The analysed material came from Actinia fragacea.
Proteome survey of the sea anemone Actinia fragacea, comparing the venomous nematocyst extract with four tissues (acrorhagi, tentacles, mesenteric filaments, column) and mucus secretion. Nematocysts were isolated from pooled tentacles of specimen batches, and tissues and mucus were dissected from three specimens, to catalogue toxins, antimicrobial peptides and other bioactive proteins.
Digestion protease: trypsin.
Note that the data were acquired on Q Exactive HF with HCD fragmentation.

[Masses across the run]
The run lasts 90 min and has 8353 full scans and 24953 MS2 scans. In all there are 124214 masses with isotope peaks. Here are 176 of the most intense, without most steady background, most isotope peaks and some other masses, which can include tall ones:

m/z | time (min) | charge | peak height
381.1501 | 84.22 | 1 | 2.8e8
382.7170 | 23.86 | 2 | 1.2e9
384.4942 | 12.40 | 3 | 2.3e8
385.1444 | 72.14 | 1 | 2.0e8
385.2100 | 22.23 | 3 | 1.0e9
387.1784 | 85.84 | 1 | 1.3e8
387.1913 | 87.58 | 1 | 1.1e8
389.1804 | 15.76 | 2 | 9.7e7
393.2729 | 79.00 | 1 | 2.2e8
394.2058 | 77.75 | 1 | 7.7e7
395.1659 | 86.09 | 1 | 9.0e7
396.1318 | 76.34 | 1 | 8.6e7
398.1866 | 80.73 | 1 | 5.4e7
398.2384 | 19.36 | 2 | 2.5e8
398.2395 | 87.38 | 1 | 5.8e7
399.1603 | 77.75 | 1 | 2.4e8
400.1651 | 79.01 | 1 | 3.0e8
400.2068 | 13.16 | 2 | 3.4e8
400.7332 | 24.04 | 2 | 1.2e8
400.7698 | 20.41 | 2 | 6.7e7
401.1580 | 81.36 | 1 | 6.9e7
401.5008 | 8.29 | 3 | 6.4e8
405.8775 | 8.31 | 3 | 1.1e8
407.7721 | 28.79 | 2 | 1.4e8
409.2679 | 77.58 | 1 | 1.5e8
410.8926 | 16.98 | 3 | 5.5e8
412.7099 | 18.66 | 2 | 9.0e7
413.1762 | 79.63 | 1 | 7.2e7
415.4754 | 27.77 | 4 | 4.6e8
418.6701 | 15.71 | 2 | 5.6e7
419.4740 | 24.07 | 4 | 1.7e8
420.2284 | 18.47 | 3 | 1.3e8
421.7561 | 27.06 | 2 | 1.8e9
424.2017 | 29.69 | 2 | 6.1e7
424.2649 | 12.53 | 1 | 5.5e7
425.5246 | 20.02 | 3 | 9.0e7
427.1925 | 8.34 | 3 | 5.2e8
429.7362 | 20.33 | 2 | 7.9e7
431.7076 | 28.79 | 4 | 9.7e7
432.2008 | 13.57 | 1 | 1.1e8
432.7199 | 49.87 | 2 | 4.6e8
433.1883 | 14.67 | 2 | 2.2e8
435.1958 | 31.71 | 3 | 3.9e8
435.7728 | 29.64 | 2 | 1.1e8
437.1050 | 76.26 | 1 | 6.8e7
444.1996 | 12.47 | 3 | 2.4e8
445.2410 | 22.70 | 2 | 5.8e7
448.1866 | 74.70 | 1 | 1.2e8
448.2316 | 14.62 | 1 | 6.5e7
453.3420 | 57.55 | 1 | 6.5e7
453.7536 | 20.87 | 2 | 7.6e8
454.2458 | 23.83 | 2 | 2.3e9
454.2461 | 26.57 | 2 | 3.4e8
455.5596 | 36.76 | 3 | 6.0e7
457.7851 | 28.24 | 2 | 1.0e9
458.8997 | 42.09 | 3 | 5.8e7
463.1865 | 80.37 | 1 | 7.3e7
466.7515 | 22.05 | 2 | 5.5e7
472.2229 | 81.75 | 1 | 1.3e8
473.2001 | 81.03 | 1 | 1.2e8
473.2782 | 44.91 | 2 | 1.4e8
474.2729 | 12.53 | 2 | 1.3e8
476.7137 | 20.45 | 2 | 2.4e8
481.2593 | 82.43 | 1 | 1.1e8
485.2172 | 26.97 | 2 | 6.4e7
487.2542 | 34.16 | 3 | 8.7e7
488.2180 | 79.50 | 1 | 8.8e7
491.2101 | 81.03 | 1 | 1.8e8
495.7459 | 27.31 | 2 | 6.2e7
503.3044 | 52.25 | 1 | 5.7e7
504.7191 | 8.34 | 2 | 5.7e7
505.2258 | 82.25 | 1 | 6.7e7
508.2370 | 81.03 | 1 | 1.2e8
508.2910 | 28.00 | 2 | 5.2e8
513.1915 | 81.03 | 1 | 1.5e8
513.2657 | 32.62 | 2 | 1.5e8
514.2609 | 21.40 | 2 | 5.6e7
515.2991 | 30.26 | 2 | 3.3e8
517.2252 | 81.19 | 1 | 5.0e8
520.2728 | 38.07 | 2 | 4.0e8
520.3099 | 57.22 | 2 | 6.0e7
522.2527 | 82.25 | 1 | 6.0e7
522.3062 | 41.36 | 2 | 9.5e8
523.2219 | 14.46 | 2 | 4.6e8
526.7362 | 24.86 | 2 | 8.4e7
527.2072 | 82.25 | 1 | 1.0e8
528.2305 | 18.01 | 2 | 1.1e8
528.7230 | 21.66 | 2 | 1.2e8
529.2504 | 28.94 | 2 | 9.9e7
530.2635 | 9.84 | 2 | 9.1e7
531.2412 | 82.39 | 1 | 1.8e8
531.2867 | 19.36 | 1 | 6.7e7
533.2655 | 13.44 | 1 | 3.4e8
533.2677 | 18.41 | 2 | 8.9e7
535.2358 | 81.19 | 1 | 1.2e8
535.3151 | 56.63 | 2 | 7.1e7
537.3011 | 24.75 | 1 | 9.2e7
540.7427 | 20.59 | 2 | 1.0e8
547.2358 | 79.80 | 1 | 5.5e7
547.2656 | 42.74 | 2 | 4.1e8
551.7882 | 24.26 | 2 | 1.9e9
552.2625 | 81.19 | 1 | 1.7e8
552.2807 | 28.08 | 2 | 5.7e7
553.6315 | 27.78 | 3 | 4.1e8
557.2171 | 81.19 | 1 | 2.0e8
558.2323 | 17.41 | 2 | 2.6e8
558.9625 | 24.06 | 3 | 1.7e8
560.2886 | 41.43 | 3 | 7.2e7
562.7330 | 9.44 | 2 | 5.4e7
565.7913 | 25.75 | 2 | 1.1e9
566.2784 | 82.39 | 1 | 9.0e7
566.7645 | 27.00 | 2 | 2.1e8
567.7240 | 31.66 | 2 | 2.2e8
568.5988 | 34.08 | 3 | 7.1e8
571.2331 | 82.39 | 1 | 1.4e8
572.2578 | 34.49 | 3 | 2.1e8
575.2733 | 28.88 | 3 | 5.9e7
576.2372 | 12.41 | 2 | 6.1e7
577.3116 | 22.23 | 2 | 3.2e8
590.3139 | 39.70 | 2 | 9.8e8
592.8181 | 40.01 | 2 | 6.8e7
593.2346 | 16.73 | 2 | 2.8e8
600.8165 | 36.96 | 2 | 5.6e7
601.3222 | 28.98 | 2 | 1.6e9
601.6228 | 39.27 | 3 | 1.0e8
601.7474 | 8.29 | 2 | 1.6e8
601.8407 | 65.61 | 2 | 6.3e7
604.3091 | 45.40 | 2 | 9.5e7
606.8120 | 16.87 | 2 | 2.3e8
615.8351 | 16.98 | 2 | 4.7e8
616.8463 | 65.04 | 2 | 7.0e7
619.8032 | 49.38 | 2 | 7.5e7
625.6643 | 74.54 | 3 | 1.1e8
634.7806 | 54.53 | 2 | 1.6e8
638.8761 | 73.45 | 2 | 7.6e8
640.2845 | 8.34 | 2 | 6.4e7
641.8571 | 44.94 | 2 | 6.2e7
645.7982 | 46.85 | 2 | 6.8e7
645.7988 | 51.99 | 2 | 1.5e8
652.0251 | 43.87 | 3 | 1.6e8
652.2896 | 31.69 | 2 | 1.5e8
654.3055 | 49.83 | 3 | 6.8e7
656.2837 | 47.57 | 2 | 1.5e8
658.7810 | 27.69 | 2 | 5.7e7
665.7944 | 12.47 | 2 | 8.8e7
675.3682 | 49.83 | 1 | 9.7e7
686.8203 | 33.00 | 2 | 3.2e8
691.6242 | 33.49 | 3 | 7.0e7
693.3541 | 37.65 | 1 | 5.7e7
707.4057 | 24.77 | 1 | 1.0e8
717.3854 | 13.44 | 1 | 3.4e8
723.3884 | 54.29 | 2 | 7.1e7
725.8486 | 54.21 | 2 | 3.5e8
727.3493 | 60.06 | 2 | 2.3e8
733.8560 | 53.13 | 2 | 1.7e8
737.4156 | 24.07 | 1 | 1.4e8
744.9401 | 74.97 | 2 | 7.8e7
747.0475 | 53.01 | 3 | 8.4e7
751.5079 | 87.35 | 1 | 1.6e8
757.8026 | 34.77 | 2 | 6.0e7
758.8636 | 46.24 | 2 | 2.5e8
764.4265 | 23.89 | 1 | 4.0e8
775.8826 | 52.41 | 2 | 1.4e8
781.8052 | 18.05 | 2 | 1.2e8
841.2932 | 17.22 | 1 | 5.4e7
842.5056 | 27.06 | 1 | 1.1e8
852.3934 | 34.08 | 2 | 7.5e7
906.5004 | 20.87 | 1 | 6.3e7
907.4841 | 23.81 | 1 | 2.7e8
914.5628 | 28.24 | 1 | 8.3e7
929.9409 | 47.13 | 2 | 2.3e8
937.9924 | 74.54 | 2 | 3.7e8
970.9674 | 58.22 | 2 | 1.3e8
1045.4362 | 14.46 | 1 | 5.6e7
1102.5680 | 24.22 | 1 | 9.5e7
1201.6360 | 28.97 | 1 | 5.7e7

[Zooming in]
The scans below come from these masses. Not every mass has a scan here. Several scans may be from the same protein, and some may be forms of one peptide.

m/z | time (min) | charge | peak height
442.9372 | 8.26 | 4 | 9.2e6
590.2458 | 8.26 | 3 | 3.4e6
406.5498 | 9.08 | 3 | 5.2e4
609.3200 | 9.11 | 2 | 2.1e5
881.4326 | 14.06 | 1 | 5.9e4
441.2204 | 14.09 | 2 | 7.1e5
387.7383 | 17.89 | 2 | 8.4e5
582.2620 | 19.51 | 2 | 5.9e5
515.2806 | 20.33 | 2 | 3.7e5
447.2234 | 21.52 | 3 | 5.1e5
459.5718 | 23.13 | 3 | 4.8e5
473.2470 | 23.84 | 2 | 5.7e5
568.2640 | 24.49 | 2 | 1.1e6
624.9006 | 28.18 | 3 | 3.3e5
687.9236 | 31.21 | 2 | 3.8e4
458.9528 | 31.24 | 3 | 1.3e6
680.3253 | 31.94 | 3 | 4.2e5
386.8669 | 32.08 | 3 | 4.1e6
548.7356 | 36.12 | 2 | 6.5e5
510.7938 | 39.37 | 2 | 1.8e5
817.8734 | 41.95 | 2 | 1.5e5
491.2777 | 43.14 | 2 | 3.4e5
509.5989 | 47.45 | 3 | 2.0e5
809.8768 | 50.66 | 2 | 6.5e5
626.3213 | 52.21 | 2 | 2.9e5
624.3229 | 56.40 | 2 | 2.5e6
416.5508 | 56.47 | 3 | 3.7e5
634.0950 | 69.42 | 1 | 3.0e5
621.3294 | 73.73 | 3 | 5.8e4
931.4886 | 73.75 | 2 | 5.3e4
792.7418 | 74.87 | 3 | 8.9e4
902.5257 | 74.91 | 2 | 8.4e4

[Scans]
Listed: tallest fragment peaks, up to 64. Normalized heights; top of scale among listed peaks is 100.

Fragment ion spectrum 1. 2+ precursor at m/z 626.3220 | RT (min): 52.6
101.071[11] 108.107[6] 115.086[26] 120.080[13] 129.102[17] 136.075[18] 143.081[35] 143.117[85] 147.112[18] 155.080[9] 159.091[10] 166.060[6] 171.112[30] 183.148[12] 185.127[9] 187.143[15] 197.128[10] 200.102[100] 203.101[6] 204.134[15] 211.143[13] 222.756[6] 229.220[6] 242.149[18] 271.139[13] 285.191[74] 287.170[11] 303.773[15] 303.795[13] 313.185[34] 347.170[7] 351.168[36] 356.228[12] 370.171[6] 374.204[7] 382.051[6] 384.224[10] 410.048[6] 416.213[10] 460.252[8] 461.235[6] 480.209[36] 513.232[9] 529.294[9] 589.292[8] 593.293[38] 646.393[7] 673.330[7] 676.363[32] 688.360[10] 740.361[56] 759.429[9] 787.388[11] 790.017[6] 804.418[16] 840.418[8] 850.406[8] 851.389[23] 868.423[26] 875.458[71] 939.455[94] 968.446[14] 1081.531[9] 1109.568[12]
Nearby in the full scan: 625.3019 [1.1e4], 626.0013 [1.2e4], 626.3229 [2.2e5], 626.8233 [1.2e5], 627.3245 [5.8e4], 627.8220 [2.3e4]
Proposed peptides:
* AAGIAQFLEM[Oxidation]GK [99%]
Fragment assignments: imm(Q) at 101.071, a2 at 115.086, imm(F) at 120.080, y1-H2O at 129.102, b2 at 143.081, int GI-CO at 143.117, y1 at 147.112, int GI at 171.112, int IA at 185.127, b3 at 200.102, y2 at 204.134, int AGI at 242.149, a4 at 285.191, y3-CH4SO at 287.170, b4 at 313.185, int AQF at 347.170, y3 at 351.168, a5 at 356.228, b5 at 384.224, y4-CH4SO at 416.213, int IAQF at 460.252, y4 at 480.209, y5-CH4SO at 529.294, y5 at 593.293, y6-CH4SO at 676.363, y6 at 740.361, y7-CH4SO at 804.418, y7-H2O at 850.406, y7-NH3 at 851.389, y7 at 868.423, y8-CH4SO at 875.458, y8 at 939.455, y10 at 1109.568

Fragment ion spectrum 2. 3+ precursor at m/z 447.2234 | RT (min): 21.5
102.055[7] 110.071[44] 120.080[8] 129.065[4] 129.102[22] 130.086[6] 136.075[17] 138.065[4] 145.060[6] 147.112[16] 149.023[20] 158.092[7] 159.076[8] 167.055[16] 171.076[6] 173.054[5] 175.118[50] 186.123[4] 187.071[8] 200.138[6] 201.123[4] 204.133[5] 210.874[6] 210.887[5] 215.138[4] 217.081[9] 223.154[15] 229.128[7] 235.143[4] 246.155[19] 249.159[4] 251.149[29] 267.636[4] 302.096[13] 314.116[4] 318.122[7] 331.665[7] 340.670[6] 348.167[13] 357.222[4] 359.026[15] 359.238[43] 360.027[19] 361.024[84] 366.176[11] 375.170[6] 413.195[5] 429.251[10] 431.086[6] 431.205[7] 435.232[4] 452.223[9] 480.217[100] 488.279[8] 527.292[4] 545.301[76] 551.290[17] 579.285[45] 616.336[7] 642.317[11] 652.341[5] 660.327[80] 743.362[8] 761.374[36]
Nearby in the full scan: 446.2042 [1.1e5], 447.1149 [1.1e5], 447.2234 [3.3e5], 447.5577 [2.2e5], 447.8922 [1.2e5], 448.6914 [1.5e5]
Proposed peptides:
* HLDNVTDGE[Methyl]VAR [55%]
Fragment assignments: imm(H) at 110.071, int DG-CO at 145.060, y1-NH3 at 158.092, int DG at 173.054, y1 at 175.118, int VT at 201.123, int TD at 217.081, a2 at 223.154, y2-NH3 at 229.128, y2 at 246.155, b2 at 251.149, b6-H2O²⁺ at 331.665, b6²⁺ at 340.670, b3-H2O at 348.167, b3 at 366.176, a4 at 452.223, b4 at 480.217, y4 at 488.279, y5-H2O at 527.292, y5 at 545.301, a5 at 551.290, b5 at 579.285, y6-H2O at 642.317, y6 at 660.327, y7-H2O at 743.362, y7 at 761.374

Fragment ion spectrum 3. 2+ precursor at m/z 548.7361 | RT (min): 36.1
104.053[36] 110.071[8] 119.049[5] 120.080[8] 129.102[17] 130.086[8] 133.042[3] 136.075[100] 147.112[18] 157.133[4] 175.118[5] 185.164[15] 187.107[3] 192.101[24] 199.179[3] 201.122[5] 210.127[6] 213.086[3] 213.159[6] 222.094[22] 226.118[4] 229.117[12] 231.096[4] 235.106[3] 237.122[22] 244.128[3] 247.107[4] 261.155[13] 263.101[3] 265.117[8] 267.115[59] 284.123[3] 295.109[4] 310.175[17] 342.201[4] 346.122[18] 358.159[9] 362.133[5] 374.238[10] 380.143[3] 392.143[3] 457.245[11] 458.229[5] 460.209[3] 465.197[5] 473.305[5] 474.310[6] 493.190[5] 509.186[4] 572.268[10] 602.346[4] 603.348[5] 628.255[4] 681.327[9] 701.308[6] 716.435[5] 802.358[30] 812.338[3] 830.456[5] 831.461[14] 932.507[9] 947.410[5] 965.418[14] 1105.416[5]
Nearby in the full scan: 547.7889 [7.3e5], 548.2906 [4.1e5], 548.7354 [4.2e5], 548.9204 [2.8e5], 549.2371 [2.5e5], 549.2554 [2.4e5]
Proposed peptides:
* MYTEDFYK [99%]
Fragment assignments: imm(M) at 104.053, imm(F) at 120.080, y1-H2O at 129.102, y1-NH3 at 130.086, imm(Y) at 136.075, y1 at 147.112, int TE-H2O at 213.086, int TE at 231.096, int DF-CO at 235.106, int YT-CO at 237.122, int YT-H2O at 247.107, int DF at 263.101, int YT at 265.117, a2 at 267.115, b2 at 295.109, y2 at 310.175, int TED at 346.122, int EDF at 392.143, y3 at 457.245, int TEDF at 493.190, int YTED at 509.186, y4 at 572.268, y5 at 701.308, y6 at 802.358, y7-H2O at 947.410, y7 at 965.418

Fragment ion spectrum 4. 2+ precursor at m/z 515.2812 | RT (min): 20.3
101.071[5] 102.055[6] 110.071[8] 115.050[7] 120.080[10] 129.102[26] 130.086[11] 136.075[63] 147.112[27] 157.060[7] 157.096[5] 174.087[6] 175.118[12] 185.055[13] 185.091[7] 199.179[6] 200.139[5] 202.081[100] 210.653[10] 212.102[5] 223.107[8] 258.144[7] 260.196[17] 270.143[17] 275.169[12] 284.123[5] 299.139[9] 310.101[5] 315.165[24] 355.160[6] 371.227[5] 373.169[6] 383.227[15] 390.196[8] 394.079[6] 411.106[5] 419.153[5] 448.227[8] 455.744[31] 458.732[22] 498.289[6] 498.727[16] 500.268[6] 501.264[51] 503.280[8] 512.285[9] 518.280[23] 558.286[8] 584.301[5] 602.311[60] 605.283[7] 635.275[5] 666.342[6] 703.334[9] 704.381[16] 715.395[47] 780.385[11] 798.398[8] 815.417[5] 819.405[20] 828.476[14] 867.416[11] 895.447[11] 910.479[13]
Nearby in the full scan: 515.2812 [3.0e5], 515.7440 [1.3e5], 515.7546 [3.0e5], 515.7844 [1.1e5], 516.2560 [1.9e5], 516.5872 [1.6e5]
Proposed peptides:
* SNIITPEGAK [99%]
Fragment assignments: imm(E) at 102.055, y1-H2O at 129.102, y1-NH3 at 130.086, y1 at 147.112, a2 at 174.087, b2-NH3 at 185.055, y2-H2O at 200.139, b2 at 202.081, y3-NH3 at 258.144, y3 at 275.169, int PEG at 284.123, b3 at 315.165, int PEGA at 355.160, y5 at 501.264, y6-H2O at 584.301, y6 at 602.311, y7 at 715.395, y8 at 828.476

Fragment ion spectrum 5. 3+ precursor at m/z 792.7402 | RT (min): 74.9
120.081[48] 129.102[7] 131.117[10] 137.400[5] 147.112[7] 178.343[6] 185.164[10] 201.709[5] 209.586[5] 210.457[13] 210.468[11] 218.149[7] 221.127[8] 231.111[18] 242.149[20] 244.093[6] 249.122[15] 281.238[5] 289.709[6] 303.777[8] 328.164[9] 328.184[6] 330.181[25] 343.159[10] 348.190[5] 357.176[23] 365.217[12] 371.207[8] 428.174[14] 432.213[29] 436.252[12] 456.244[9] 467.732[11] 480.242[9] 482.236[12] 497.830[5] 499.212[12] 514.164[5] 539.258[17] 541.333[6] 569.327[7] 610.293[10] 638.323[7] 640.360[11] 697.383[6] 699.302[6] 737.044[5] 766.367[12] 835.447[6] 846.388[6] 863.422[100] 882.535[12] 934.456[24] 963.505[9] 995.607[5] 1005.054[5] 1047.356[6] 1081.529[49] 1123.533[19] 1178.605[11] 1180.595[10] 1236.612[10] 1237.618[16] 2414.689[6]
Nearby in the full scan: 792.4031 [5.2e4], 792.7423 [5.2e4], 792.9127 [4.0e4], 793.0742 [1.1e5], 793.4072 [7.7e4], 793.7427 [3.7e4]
Proposed peptides:
* LQDVLAGPGPFTVFAPTNN[Deamidated]AFAK [60%]
* LQDVLAGPGPFTVFAPTN[Deamidated]NAFAK [35%]
The peaks do not settle the modification site.
Fragment assignments, taking the likeliest candidate: imm(F) at 120.081, y1-H2O at 129.102, y1 at 147.112, y2 at 218.149, int FT-CO at 221.127, int FT-H2O at 231.111, b2 at 242.149, int QD at 244.093, int FT at 249.122, int DVL at 328.184, int QDV at 343.159, y3-NH3 at 348.190, b3 at 357.176, y3 at 365.217, int PTNN[Deamidated] at 428.174, y8²⁺ at 432.213, y4 at 436.252, b4 at 456.244, y9²⁺ at 467.732, int PTNN[Deamidated]A at 499.212, a5 at 541.333, b5 at 569.327, b6 at 640.360, b7 at 697.383, y7 at 766.367, y8-NH3 at 846.388, y8 at 863.422, y9 at 934.456, y10 at 1081.529, b12-H2O at 1178.605, y11 at 1180.595

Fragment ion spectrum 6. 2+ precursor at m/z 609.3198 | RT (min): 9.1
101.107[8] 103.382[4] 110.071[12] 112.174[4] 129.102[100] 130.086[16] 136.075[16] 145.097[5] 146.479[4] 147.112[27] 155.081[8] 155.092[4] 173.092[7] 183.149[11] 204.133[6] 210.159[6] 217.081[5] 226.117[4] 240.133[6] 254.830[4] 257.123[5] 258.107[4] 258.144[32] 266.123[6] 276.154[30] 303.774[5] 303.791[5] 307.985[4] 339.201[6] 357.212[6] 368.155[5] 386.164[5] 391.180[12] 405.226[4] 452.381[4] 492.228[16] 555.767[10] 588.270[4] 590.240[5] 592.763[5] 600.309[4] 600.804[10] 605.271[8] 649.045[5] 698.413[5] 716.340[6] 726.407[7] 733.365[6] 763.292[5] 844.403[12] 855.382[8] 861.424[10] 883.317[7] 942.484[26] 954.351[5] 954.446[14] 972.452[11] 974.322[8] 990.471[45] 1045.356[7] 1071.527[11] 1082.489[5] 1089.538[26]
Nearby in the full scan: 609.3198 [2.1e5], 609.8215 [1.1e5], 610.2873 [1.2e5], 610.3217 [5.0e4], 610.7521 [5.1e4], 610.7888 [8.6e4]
Proposed peptides:
* KVEQQITDEK [99%]
Fragment assignments: a1 at 101.107, y1-H2O at 129.102, y1-NH3 at 130.086, y1 at 147.112, b2-H2O at 210.159, int TD at 217.081, int QQ at 257.123, int EQ at 258.107, y2-H2O at 258.144, y2 at 276.154, b3-H2O at 339.201, b3 at 357.212, int EQQ-H2O at 368.155, int EQQ at 386.164, y3 at 391.180, b7-H2O²⁺ at 405.226, y4 at 492.228, p-H2O²⁺ at 600.309, p-NH3²⁺ at 600.804, a6 at 698.413, y6-NH3 at 716.340, b6 at 726.407, y6 at 733.365, y7-NH3 at 844.403, y7 at 861.424, b8 at 942.484, y8-H2O at 972.452, y8 at 990.471, b9 at 1071.527, y9 at 1089.538

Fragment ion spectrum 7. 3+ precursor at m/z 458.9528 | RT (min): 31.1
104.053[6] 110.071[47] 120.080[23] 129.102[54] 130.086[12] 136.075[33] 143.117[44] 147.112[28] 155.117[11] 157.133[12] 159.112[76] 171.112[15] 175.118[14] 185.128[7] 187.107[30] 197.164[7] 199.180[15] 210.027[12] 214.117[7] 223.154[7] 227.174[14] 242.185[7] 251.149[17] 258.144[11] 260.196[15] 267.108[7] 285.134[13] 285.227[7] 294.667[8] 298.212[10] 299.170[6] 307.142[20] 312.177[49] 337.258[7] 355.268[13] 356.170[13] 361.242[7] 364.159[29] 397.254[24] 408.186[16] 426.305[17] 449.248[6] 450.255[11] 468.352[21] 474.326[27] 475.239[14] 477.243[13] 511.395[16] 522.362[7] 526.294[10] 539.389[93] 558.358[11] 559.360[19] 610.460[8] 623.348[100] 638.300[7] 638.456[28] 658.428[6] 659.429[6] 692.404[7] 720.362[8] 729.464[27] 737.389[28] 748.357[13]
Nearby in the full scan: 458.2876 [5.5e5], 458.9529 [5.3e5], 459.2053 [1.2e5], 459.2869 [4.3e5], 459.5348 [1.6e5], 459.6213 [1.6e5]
Proposed peptides:
* KLILAVNPEHLK [99%]
Fragment assignments: imm(H) at 110.071, y1-H2O at 129.102, y1-NH3 at 130.086, y1 at 147.112, b2 at 242.185, y2 at 260.196, int ILA at 298.212, y5²⁺ at 312.177, b3-H2O at 337.258, b3 at 355.268, int PEH at 364.159, y3 at 397.254, b4 at 468.352, int PEHL at 477.243, a5 at 511.395, b5-NH3 at 522.362, y4 at 526.294, b5 at 539.389, a6 at 610.460, y5 at 623.348, b6 at 638.456, y6-NH3 at 720.362, y6 at 737.389

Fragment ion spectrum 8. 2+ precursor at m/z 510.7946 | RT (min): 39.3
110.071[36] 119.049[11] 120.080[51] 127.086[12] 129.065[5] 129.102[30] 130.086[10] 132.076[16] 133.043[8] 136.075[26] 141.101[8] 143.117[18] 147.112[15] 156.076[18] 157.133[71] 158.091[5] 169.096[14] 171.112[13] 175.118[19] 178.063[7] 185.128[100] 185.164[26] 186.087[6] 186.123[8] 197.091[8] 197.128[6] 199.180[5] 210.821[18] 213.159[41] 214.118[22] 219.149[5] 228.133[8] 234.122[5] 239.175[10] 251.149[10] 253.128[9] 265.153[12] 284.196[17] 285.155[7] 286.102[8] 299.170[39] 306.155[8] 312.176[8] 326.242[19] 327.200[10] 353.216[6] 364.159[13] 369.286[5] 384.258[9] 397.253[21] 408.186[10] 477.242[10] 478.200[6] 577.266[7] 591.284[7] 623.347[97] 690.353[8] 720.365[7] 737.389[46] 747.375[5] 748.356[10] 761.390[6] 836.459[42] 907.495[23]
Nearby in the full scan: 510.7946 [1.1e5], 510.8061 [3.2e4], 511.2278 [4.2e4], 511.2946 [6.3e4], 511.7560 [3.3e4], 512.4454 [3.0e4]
Compared with scan 7, this peptide measures about 354.26 Da lighter. Shared peaks include scan 7's y1, y3, y5, y5²⁺ and y6. Moved by the same mass: that scan's b5 to 185.128 (b2 here), b6 to 284.196 (b3 here).
Proposed peptides:
* LAVNPEHLK [99%]
Fragment assignments: imm(H) at 110.071, y1-H2O at 129.102, y1-NH3 at 130.086, int AV-CO at 143.117, y1 at 147.112, a2 at 157.133, int AV at 171.112, b2 at 185.128, int VN-CO at 186.123, int VN at 214.118, int HL at 251.149, b3 at 284.196, int AVN at 285.155, y5²⁺ at 312.176, int PEH at 364.159, y3 at 397.253, int PEHL at 477.242, int NPEH at 478.200, y5 at 623.347, y6-NH3 at 720.365, y6 at 737.389, b7 at 761.390, y7 at 836.459, y8 at 907.495

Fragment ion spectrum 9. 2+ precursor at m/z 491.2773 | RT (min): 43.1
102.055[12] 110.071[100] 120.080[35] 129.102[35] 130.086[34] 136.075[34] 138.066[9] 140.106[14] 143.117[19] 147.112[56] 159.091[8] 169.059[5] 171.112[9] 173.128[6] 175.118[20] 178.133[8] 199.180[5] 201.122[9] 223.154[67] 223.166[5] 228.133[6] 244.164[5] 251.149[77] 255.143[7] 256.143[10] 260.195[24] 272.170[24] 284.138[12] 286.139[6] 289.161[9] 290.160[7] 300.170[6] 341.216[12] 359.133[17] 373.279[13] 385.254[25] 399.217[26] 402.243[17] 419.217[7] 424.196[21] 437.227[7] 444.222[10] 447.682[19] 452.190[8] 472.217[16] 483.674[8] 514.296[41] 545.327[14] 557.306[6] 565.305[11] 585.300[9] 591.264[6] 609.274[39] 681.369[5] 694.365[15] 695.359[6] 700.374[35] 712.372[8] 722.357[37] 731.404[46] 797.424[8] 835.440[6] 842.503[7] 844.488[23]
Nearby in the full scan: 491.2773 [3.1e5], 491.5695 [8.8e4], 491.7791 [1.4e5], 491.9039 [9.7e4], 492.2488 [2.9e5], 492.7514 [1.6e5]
Proposed peptides:
* HLWGDILK [99%]
Fragment assignments: imm(H) at 110.071, y1-H2O at 129.102, y1-NH3 at 130.086, y1 at 147.112, imm(W) at 159.091, a2 at 223.154, b2 at 251.149, y2 at 260.195, int GDI at 286.139, int LW at 300.170, int WGD at 359.133, y3 at 373.279, b3-H2O at 419.217, b3 at 437.227, int LWGD at 472.217, y5 at 545.327, b5-H2O at 591.264, b5 at 609.274, a6 at 694.365, b6 at 722.357, y6 at 731.404, b7 at 835.440, y7 at 844.488

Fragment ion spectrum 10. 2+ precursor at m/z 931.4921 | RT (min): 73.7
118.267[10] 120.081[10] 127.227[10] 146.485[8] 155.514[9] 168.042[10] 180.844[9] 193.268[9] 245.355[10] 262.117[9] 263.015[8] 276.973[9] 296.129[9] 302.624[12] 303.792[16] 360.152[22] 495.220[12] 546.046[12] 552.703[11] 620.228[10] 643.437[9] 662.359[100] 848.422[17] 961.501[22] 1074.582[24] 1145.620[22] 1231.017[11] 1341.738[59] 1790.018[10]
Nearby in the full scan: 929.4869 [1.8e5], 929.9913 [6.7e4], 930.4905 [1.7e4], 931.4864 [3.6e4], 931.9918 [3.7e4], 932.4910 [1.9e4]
Proposed peptides:
* TGTFNPVALLADPQYVR [90%]
Fragment assignments: imm(F) at 120.081, int FN at 262.117, y5 at 662.359, y7 at 848.422, y8 at 961.501, y9 at 1074.582, y10 at 1145.620, y12 at 1341.738

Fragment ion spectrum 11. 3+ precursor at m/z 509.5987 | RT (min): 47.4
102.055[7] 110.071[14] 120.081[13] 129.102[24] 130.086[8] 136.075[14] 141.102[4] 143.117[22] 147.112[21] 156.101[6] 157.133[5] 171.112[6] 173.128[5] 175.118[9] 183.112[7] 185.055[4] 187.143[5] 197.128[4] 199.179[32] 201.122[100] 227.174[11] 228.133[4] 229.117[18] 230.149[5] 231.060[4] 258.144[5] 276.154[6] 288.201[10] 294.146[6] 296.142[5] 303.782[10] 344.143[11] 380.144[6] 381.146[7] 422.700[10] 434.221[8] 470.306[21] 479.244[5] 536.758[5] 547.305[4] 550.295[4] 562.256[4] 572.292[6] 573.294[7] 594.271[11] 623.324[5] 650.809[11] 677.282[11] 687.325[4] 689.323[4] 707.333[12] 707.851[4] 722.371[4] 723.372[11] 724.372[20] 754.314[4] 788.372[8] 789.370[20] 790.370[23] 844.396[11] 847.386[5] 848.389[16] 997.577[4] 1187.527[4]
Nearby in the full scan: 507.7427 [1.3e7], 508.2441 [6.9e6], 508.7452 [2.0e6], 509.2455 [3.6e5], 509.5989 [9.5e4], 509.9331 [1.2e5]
Proposed peptides:
* ILLDDLHC[Carbamidomethyl]IGTEK [99%]
Fragment assignments: imm(E) at 102.055, imm(H) at 110.071, y1-H2O at 129.102, y1-NH3 at 130.086, y1 at 147.112, a2 at 199.179, b2 at 227.174, y2-H2O at 258.144, y2 at 276.154, int LDD at 344.143, y7²⁺ at 422.700, y4 at 434.221, y8²⁺ at 479.244, y9²⁺ at 536.758, y5 at 547.305, y10²⁺ at 594.271, y11²⁺ at 650.809, y6-H2O at 689.323, y6 at 707.333, y7 at 844.396, y10 at 1187.527

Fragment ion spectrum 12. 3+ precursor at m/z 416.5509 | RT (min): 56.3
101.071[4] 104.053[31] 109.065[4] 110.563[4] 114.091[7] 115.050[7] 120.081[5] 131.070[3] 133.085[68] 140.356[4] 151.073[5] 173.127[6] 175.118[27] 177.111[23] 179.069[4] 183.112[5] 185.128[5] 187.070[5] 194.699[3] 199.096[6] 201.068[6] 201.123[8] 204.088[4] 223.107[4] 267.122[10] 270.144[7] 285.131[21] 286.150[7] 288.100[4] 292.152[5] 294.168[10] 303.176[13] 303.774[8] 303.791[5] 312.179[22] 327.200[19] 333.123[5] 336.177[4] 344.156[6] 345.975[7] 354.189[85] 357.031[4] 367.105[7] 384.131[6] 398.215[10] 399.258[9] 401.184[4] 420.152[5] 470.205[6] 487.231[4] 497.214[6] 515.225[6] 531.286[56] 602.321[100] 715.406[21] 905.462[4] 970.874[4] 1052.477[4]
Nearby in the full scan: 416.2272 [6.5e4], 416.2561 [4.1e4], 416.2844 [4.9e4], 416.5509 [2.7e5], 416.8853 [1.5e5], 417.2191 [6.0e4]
Proposed peptides:
* GGMSSIIAN[Deamidated]LQR [98%]
Fragment assignments: imm(Q) at 101.071, imm(M) at 104.053, b2 at 115.050, y1 at 175.118, y2-NH3 at 286.150, y2 at 303.176, b4 at 333.123, b5 at 420.152, b6-H2O at 515.225, y4 at 531.286, y5 at 602.321, y6 at 715.406

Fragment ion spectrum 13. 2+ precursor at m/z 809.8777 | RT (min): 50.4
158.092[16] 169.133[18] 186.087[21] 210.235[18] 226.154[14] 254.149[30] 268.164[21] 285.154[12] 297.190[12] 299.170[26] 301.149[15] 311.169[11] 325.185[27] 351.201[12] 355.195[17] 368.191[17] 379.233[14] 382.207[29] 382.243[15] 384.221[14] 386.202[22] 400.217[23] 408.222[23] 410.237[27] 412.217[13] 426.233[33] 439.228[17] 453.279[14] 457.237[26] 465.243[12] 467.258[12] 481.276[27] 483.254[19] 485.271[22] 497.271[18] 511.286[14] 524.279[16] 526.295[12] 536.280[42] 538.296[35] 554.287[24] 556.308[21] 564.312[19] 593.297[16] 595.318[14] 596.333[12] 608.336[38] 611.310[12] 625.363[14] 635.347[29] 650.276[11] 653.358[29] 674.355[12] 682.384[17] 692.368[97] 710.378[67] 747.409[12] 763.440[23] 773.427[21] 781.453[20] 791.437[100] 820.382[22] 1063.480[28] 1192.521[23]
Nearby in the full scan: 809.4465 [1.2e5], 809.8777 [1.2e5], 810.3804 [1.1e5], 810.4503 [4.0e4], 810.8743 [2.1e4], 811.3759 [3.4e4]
Proposed peptides:
* NALQEGWGIQMDEK [90%]
Fragment assignments: a2 at 158.092, b2 at 186.087, b3 at 299.170, y5 at 650.276, y7 at 820.382, y9 at 1063.480, y10 at 1192.521

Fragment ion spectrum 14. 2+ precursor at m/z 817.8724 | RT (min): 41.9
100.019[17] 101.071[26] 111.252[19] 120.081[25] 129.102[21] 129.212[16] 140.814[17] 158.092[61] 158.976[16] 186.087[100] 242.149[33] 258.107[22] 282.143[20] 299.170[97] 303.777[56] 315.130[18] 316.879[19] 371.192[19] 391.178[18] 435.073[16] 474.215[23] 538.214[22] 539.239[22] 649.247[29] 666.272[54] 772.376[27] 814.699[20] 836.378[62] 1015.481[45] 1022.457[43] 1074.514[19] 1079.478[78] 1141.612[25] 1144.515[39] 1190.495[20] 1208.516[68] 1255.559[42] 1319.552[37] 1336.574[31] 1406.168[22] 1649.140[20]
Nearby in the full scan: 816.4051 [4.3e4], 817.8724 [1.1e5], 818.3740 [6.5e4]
Relative to scan 13, this peptide measures about 15.99 Da heavier. Recurring here: scan 13's b2 and b3. Shifted by that mass: that scan's y5 to 666.272, y7 to 836.378, y9 to 1079.478, y10 to 1208.516.
Proposed peptides:
* NALQEGWGIQM[Oxidation]DEK [99%]
Fragment assignments: imm(Q) at 101.071, y1-H2O at 129.102, a2 at 158.092, b2 at 186.087, int LQ at 242.149, int QE at 258.107, b3-NH3 at 282.143, b3 at 299.170, int QEG at 315.130, int LQE at 371.192, y3 at 391.178, y4-CH4SO at 474.215, y4 at 538.214, b5-NH3 at 539.239, y5-NH3 at 649.247, y5 at 666.272, y7-CH4SO at 772.376, y7 at 836.378, y9-CH4SO at 1015.481, y8 at 1022.457, y9 at 1079.478, y10-CH4SO at 1144.515, y10 at 1208.516, y11-NH3 at 1319.552, y11 at 1336.574

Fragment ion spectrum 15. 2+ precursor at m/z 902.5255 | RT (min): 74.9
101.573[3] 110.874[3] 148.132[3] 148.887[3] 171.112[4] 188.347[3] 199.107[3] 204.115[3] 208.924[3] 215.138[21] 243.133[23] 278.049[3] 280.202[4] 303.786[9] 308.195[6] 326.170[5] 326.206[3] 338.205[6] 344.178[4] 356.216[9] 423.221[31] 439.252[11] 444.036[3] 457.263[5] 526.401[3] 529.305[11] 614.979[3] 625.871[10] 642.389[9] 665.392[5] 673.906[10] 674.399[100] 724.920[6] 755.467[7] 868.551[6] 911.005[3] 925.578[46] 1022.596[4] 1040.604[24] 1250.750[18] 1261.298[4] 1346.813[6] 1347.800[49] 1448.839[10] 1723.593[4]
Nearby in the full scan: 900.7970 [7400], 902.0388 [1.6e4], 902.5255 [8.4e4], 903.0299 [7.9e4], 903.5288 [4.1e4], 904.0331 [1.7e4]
Proposed peptides:
* ELITPPLN[Deamidated]GLILPGVTR [99%]
Fragment assignments: int GL at 171.112, int TP at 199.107, a2 at 215.138, b2 at 243.133, int PPL at 308.195, int PLN[Deamidated] at 326.170, b3-H2O at 338.205, b3 at 356.216, int PPLN[Deamidated] at 423.221, b4-H2O at 439.252, b4 at 457.263, y5 at 529.305, y12²⁺ at 625.871, y6 at 642.389, y13-H2O²⁺ at 665.392, y13²⁺ at 674.399, y14²⁺ at 724.920, y7 at 755.467, y8 at 868.551, y9 at 925.578, y10-H2O at 1022.596, y10 at 1040.604, y12 at 1250.750, y13 at 1347.800, y14 at 1448.839

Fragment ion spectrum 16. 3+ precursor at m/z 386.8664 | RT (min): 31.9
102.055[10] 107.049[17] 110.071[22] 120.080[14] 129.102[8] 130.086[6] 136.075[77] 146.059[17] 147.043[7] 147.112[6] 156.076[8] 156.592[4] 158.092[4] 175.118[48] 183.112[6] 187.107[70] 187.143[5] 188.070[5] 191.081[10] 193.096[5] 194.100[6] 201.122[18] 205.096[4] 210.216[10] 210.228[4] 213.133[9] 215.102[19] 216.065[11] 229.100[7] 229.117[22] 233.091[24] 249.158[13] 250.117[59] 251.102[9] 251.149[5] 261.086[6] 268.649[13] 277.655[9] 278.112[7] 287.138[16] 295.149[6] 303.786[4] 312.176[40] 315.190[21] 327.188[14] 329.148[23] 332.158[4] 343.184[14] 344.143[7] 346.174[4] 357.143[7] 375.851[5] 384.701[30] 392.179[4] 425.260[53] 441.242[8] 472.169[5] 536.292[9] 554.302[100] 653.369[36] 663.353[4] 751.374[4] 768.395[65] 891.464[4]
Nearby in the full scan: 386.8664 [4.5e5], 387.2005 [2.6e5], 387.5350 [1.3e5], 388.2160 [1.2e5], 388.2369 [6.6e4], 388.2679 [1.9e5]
Proposed peptides: unidentified

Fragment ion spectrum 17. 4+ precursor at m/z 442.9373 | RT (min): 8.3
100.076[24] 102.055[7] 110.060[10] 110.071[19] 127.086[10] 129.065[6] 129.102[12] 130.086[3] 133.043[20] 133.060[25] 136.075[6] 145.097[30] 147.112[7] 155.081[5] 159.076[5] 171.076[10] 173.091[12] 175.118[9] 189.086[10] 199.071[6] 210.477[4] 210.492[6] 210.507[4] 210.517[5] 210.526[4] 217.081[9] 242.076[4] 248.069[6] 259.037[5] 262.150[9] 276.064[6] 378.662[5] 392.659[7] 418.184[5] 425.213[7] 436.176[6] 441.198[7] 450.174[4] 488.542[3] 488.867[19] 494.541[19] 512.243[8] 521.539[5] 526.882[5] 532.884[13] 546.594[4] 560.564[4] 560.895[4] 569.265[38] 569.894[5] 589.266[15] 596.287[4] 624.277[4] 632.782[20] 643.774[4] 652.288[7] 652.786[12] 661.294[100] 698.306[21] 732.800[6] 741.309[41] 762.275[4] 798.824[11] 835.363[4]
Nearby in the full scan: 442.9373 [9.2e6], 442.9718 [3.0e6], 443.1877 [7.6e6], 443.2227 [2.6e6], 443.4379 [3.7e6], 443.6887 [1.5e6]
Proposed peptides:
* ATDC[Carbamidomethyl]GSGREHEGSYSR [99%]
Fragment assignments: imm(E) at 102.055, imm(H) at 110.071, imm(C(cam)) at 133.043, imm(Y) at 136.075, a2 at 145.097, b2-H2O at 155.081, b2 at 173.091, y1 at 175.118, int TD-CO at 189.086, int TD-H2O at 199.071, int TD at 217.081, int DC[Carbamidomethyl]-CO at 248.069, y2 at 262.150, int DC[Carbamidomethyl] at 276.064, y7²⁺ at 418.184, y3 at 425.213, y12³⁺ at 441.198, y13³⁺ at 494.541, y4 at 512.243, y14³⁺ at 532.884, y5 at 569.265, y10²⁺ at 589.266, y11²⁺ at 632.782, y12-H2O²⁺ at 652.288, y12-NH3²⁺ at 652.786, y12²⁺ at 661.294, y6 at 698.306, y13-NH3²⁺ at 732.800, y13²⁺ at 741.309, y14²⁺ at 798.824, y7 at 835.363

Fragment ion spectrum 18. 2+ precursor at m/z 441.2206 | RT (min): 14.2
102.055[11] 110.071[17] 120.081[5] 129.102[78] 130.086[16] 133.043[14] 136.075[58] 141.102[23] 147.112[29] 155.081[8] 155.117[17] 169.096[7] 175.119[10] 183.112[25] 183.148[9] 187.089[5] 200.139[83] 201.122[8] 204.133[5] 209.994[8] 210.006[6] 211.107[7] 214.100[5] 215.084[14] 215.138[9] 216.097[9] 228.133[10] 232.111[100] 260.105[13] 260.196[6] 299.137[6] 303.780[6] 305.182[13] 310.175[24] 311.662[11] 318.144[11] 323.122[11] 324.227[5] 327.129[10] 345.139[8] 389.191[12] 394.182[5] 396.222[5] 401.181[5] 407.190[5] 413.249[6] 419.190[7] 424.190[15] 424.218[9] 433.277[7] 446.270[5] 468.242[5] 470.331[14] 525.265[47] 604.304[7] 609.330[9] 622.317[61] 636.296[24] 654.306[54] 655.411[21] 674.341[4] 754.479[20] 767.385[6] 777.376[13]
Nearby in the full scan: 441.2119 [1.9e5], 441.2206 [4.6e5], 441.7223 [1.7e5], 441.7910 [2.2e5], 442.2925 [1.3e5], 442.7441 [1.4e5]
Proposed peptides:
* NLETNYK [99%]
Fragment assignments: imm(E) at 102.055, y1-H2O at 129.102, y1-NH3 at 130.086, imm(Y) at 136.075, y1 at 147.112, a2 at 200.139, b2-NH3 at 211.107, b2 at 228.133, y2 at 310.175, int ETN-H2O at 327.129, int ETN at 345.139, y3-NH3 at 407.190, y3 at 424.218, y4 at 525.265, y5-H2O at 636.296, y5 at 654.306, y6 at 767.385
Likely also present: KVGQPLLK, charge 2, m/z 441.79; its peaks: y2 at 260.196, b4 at 413.249, y4 at 470.331, y6 at 655.411, y7 at 754.479

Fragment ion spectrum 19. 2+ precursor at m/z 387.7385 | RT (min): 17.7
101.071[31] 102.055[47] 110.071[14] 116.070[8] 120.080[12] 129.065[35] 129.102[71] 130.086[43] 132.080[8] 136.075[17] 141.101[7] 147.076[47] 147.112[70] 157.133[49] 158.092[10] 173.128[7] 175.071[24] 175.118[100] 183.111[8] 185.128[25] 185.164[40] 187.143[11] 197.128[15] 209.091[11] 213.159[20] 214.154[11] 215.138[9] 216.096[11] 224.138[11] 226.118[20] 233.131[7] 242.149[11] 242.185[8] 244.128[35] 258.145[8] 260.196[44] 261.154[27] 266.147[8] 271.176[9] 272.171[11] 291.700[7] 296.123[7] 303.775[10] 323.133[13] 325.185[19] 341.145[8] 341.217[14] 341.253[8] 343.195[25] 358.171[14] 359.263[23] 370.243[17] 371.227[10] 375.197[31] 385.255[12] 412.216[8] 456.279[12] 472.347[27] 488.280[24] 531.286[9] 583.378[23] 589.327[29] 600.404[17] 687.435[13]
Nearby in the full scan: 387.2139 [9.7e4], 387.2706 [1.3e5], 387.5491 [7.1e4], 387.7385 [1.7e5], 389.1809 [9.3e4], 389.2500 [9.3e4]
Proposed peptides:
* SSQLVIK [95%]
Fragment assignments: imm(Q) at 101.071, y1-H2O at 129.102, y1-NH3 at 130.086, a2 at 147.076, y1 at 147.112, b2 at 175.071, y2-H2O at 242.185, y2 at 260.196, int QLV at 341.217, y3-H2O at 341.253, y3 at 359.263, y4 at 472.347, y5-NH3 at 583.378, y5 at 600.404, y6 at 687.435

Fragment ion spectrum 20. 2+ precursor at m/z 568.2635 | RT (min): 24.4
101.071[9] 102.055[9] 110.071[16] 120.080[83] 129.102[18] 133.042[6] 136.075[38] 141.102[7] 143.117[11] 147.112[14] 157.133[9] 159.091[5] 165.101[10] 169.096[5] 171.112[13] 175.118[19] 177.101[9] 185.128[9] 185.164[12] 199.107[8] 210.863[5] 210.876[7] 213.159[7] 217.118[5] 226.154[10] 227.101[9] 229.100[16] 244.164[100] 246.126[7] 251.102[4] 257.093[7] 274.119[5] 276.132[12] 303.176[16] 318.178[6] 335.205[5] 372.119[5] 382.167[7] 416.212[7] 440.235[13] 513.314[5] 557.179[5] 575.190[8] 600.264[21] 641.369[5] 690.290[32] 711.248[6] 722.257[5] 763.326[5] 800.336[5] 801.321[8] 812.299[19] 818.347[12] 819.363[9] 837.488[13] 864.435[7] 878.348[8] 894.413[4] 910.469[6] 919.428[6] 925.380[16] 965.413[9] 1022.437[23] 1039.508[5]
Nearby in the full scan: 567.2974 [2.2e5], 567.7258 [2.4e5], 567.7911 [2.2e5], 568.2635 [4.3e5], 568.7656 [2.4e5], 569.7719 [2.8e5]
Proposed peptides:
* LGFQSEDDPK [99%]
Fragment assignments: imm(Q) at 101.071, imm(E) at 102.055, imm(F) at 120.080, y1-H2O at 129.102, a2 at 143.117, y1 at 147.112, b2 at 171.112, y2-H2O at 226.154, y2 at 244.164, b3 at 318.178, y6 at 690.290, y7-H2O at 800.336, y7-NH3 at 801.321, y7 at 818.347, y8 at 965.413, y9 at 1022.437

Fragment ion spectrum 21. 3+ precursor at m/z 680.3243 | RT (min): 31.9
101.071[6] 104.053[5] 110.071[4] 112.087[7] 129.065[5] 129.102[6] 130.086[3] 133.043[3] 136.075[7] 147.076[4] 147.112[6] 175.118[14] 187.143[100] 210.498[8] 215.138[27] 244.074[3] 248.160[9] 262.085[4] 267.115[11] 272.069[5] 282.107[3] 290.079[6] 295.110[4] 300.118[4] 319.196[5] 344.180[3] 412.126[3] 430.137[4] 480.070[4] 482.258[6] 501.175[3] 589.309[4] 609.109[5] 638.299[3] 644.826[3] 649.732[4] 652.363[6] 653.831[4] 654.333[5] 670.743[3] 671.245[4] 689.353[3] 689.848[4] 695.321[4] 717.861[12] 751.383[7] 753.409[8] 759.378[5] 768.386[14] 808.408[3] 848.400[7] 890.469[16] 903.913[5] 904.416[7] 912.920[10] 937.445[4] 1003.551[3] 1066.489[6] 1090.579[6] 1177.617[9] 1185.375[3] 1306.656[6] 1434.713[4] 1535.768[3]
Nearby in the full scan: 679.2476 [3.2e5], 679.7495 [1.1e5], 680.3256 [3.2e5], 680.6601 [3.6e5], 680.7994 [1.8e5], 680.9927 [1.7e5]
Proposed peptides:
* TIEC[Carbamidomethyl]TGAESSIHTGIYATK [99%]
Fragment assignments: int GA-CO at 101.071, imm(H) at 110.071, int GA at 129.065, y1-H2O at 129.102, y1-NH3 at 130.086, imm(C(cam)) at 133.043, imm(Y) at 136.075, y1 at 147.112, a2 at 187.143, b2 at 215.138, int C[Carbamidomethyl]T-H2O at 244.074, y2 at 248.160, int C[Carbamidomethyl]T at 262.085, int EC[Carbamidomethyl]-H2O at 272.069, int EC[Carbamidomethyl] at 290.079, y3 at 319.196, b3 at 344.180, y4 at 482.258, y11²⁺ at 589.309, y12-H2O²⁺ at 644.826, y6 at 652.363, y12²⁺ at 653.831, y12²⁺ M+1 at 654.333, y13²⁺ at 689.353, y13²⁺ M+1 at 689.848, y14²⁺ at 717.861, y7 at 753.409, y15-H2O²⁺ at 759.378, y15²⁺ at 768.386, y16²⁺ at 848.400, y8 at 890.469, y17-H2O²⁺ at 903.913, y17-NH3²⁺ at 904.416, y17²⁺ at 912.920, y9 at 1003.551, y10 at 1090.579, y11 at 1177.617, y12 at 1306.656, y14 at 1434.713, y15 at 1535.768

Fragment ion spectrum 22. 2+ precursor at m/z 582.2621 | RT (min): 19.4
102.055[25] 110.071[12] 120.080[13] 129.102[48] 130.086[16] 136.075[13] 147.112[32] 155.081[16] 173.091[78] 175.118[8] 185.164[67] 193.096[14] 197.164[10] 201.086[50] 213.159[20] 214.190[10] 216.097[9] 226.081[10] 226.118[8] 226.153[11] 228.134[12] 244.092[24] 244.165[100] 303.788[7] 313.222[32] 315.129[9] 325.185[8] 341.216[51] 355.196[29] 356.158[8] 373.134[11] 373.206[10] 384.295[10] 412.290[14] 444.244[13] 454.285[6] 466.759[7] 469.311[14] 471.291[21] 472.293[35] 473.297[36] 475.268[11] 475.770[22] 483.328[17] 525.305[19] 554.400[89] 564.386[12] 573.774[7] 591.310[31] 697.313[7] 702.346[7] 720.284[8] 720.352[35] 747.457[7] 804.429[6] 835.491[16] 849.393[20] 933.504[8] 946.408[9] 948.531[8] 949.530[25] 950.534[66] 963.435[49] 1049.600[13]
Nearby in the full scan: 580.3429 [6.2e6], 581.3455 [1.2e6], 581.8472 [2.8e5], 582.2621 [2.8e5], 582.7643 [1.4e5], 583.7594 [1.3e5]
Proposed peptides:
* AENEEFAEPK [99%]
Fragment assignments: imm(E) at 102.055, imm(F) at 120.080, y1-H2O at 129.102, y1-NH3 at 130.086, y1 at 147.112, a2 at 173.091, b2 at 201.086, y2-H2O at 226.153, y2 at 244.165, b3 at 315.129, y3-H2O at 355.196, int ENE at 373.134, y3 at 373.206, y4 at 444.244, y5 at 591.310, y6-H2O at 702.346, b6 at 720.284, y6 at 720.352, y7 at 849.393, y8-NH3 at 946.408, y8 at 963.435

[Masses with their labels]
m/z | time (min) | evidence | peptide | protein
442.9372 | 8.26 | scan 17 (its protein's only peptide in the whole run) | ATDC[Carbamidomethyl]GSGREHEGSYSR | Uncharacterized protein LOC116306945 (A0A6P8IZI0) (rests on one peptide)
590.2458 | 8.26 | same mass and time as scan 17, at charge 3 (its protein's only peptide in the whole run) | ATDC[Carbamidomethyl]GSGREHEGSYSR | Uncharacterized protein LOC116306945 (A0A6P8IZI0) (rests on one peptide)
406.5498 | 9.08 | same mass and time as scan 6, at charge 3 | KVEQQITDEK | Uncharacterized protein LOC116290940 isoform X2 (A0A6P8HMQ2)
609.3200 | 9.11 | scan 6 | KVEQQITDEK | Uncharacterized protein LOC116290940 isoform X2 (A0A6P8HMQ2)
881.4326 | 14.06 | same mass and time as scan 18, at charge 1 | NLETNYK | Uncharacterized protein LOC116293367 (A0A6P8HVM5)
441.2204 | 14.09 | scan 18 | NLETNYK | Uncharacterized protein LOC116293367 (A0A6P8HVM5)
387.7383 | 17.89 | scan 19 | SSQLVIK | Uncharacterized protein LOC116290940 isoform X2 (A0A6P8HMQ2)
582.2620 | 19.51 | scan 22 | AENEEFAEPK | Death-associated protein 1-like (A0A6P8GZT7)
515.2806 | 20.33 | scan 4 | SNIITPEGAK | monoamine oxidase (A0A6P8HP11)
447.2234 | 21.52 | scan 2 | HLDNVTDGE[Methyl]VAR (uncertain) | Actin-like (A0A6P8IPH7), if the peptide is right
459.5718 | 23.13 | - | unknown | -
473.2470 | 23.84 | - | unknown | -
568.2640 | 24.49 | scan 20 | LGFQSEDDPK | Actin-like (A0A6P8IPH7)
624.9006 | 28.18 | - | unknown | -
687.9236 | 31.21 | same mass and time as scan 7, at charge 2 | KLILAVNPEHLK | monoamine oxidase (A0A6P8HP11)
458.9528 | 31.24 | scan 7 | KLILAVNPEHLK | monoamine oxidase (A0A6P8HP11)
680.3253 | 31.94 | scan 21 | TIEC[Carbamidomethyl]TGAESSIHTGIYATK | Sorbitol dehydrogenase (A0A6P8HKA1)
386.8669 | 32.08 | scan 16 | unknown | -
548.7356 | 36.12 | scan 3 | MYTEDFYK | phosphoethanolamine N-methyltransferase (A0A6P8HIY7)
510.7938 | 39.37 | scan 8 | LAVNPEHLK | monoamine oxidase (A0A6P8HP11)
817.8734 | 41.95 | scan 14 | NALQEGWGIQM[Oxidation]DEK | monoamine oxidase (A0A6P8HP11)
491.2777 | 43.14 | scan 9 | HLWGDILK | phosphoethanolamine N-methyltransferase (A0A6P8HIY7)
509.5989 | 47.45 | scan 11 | ILLDDLHC[Carbamidomethyl]IGTEK | Deleted in malignant brain tumors 1 protein-like (A0A6P8IDD0)
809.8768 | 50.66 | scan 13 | NALQEGWGIQMDEK | monoamine oxidase (A0A6P8HP11)
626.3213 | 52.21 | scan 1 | AAGIAQFLEM[Oxidation]GK | LOW QUALITY PROTEIN: transforming growth factor-beta-induced protein ig-h3-like (A0A6P8JA81)
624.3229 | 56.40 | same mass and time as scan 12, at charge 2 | GGMSSIIAN[Deamidated]LQR | monoamine oxidase (A0A6P8HP11)
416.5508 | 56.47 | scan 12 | GGMSSIIAN[Deamidated]LQR | monoamine oxidase (A0A6P8HP11)
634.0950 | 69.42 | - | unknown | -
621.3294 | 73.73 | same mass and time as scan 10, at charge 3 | TGTFNPVALLADPQYVR | Branched-chain-amino-acid aminotransferase (A0A6P8J2J0)
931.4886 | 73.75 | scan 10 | TGTFNPVALLADPQYVR | Branched-chain-amino-acid aminotransferase (A0A6P8J2J0)
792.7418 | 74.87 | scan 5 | LQDVLAGPGPFTVFAPTNN[Deamidated]AFAK (site uncertain) | LOW QUALITY PROTEIN: transforming growth factor-beta-induced protein ig-h3-like (A0A6P8JA81)
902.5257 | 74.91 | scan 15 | ELITPPLN[Deamidated]GLILPGVTR | Branched-chain-amino-acid aminotransferase (A0A6P8J2J0)

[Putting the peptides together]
- Scans 1 and 5: 2 peptides of LOW QUALITY PROTEIN: transforming growth factor-beta-induced protein ig-h3-like (LOC116308386, A0A6P8JA81, Actinia tenebrosa). These scans cover residues 192-214 and 376-387 of its 588 residues.
- Scans 3 and 9: 2 peptides of phosphoethanolamine N-methyltransferase (LOC116291760, A0A6P8HIY7, Actinia tenebrosa). These scans cover residues 118-125 and 165-172 of its 276 residues.
- Scans 4, 7, 8, 12, 13 and 14: 5 peptides of monoamine oxidase (LOC116294613, A0A6P8HP11, Actinia tenebrosa). These scans cover residues 179-188, 228-239, 277-288 and 469-482 of its 508 residues.
- Scans 6 and 19: 2 peptides of Uncharacterized protein LOC116290940 isoform X2 (LOC116290940, A0A6P8HMQ2, Actinia tenebrosa). These scans cover residues 1590-1596 and 1720-1729 of its 1763 residues.
- Scans 10 and 15: 2 peptides of Branched-chain-amino-acid aminotransferase (LOC116306378, A0A6P8J2J0, Actinia tenebrosa). These scans cover residues 99-115 and 178-194 of its 232 residues.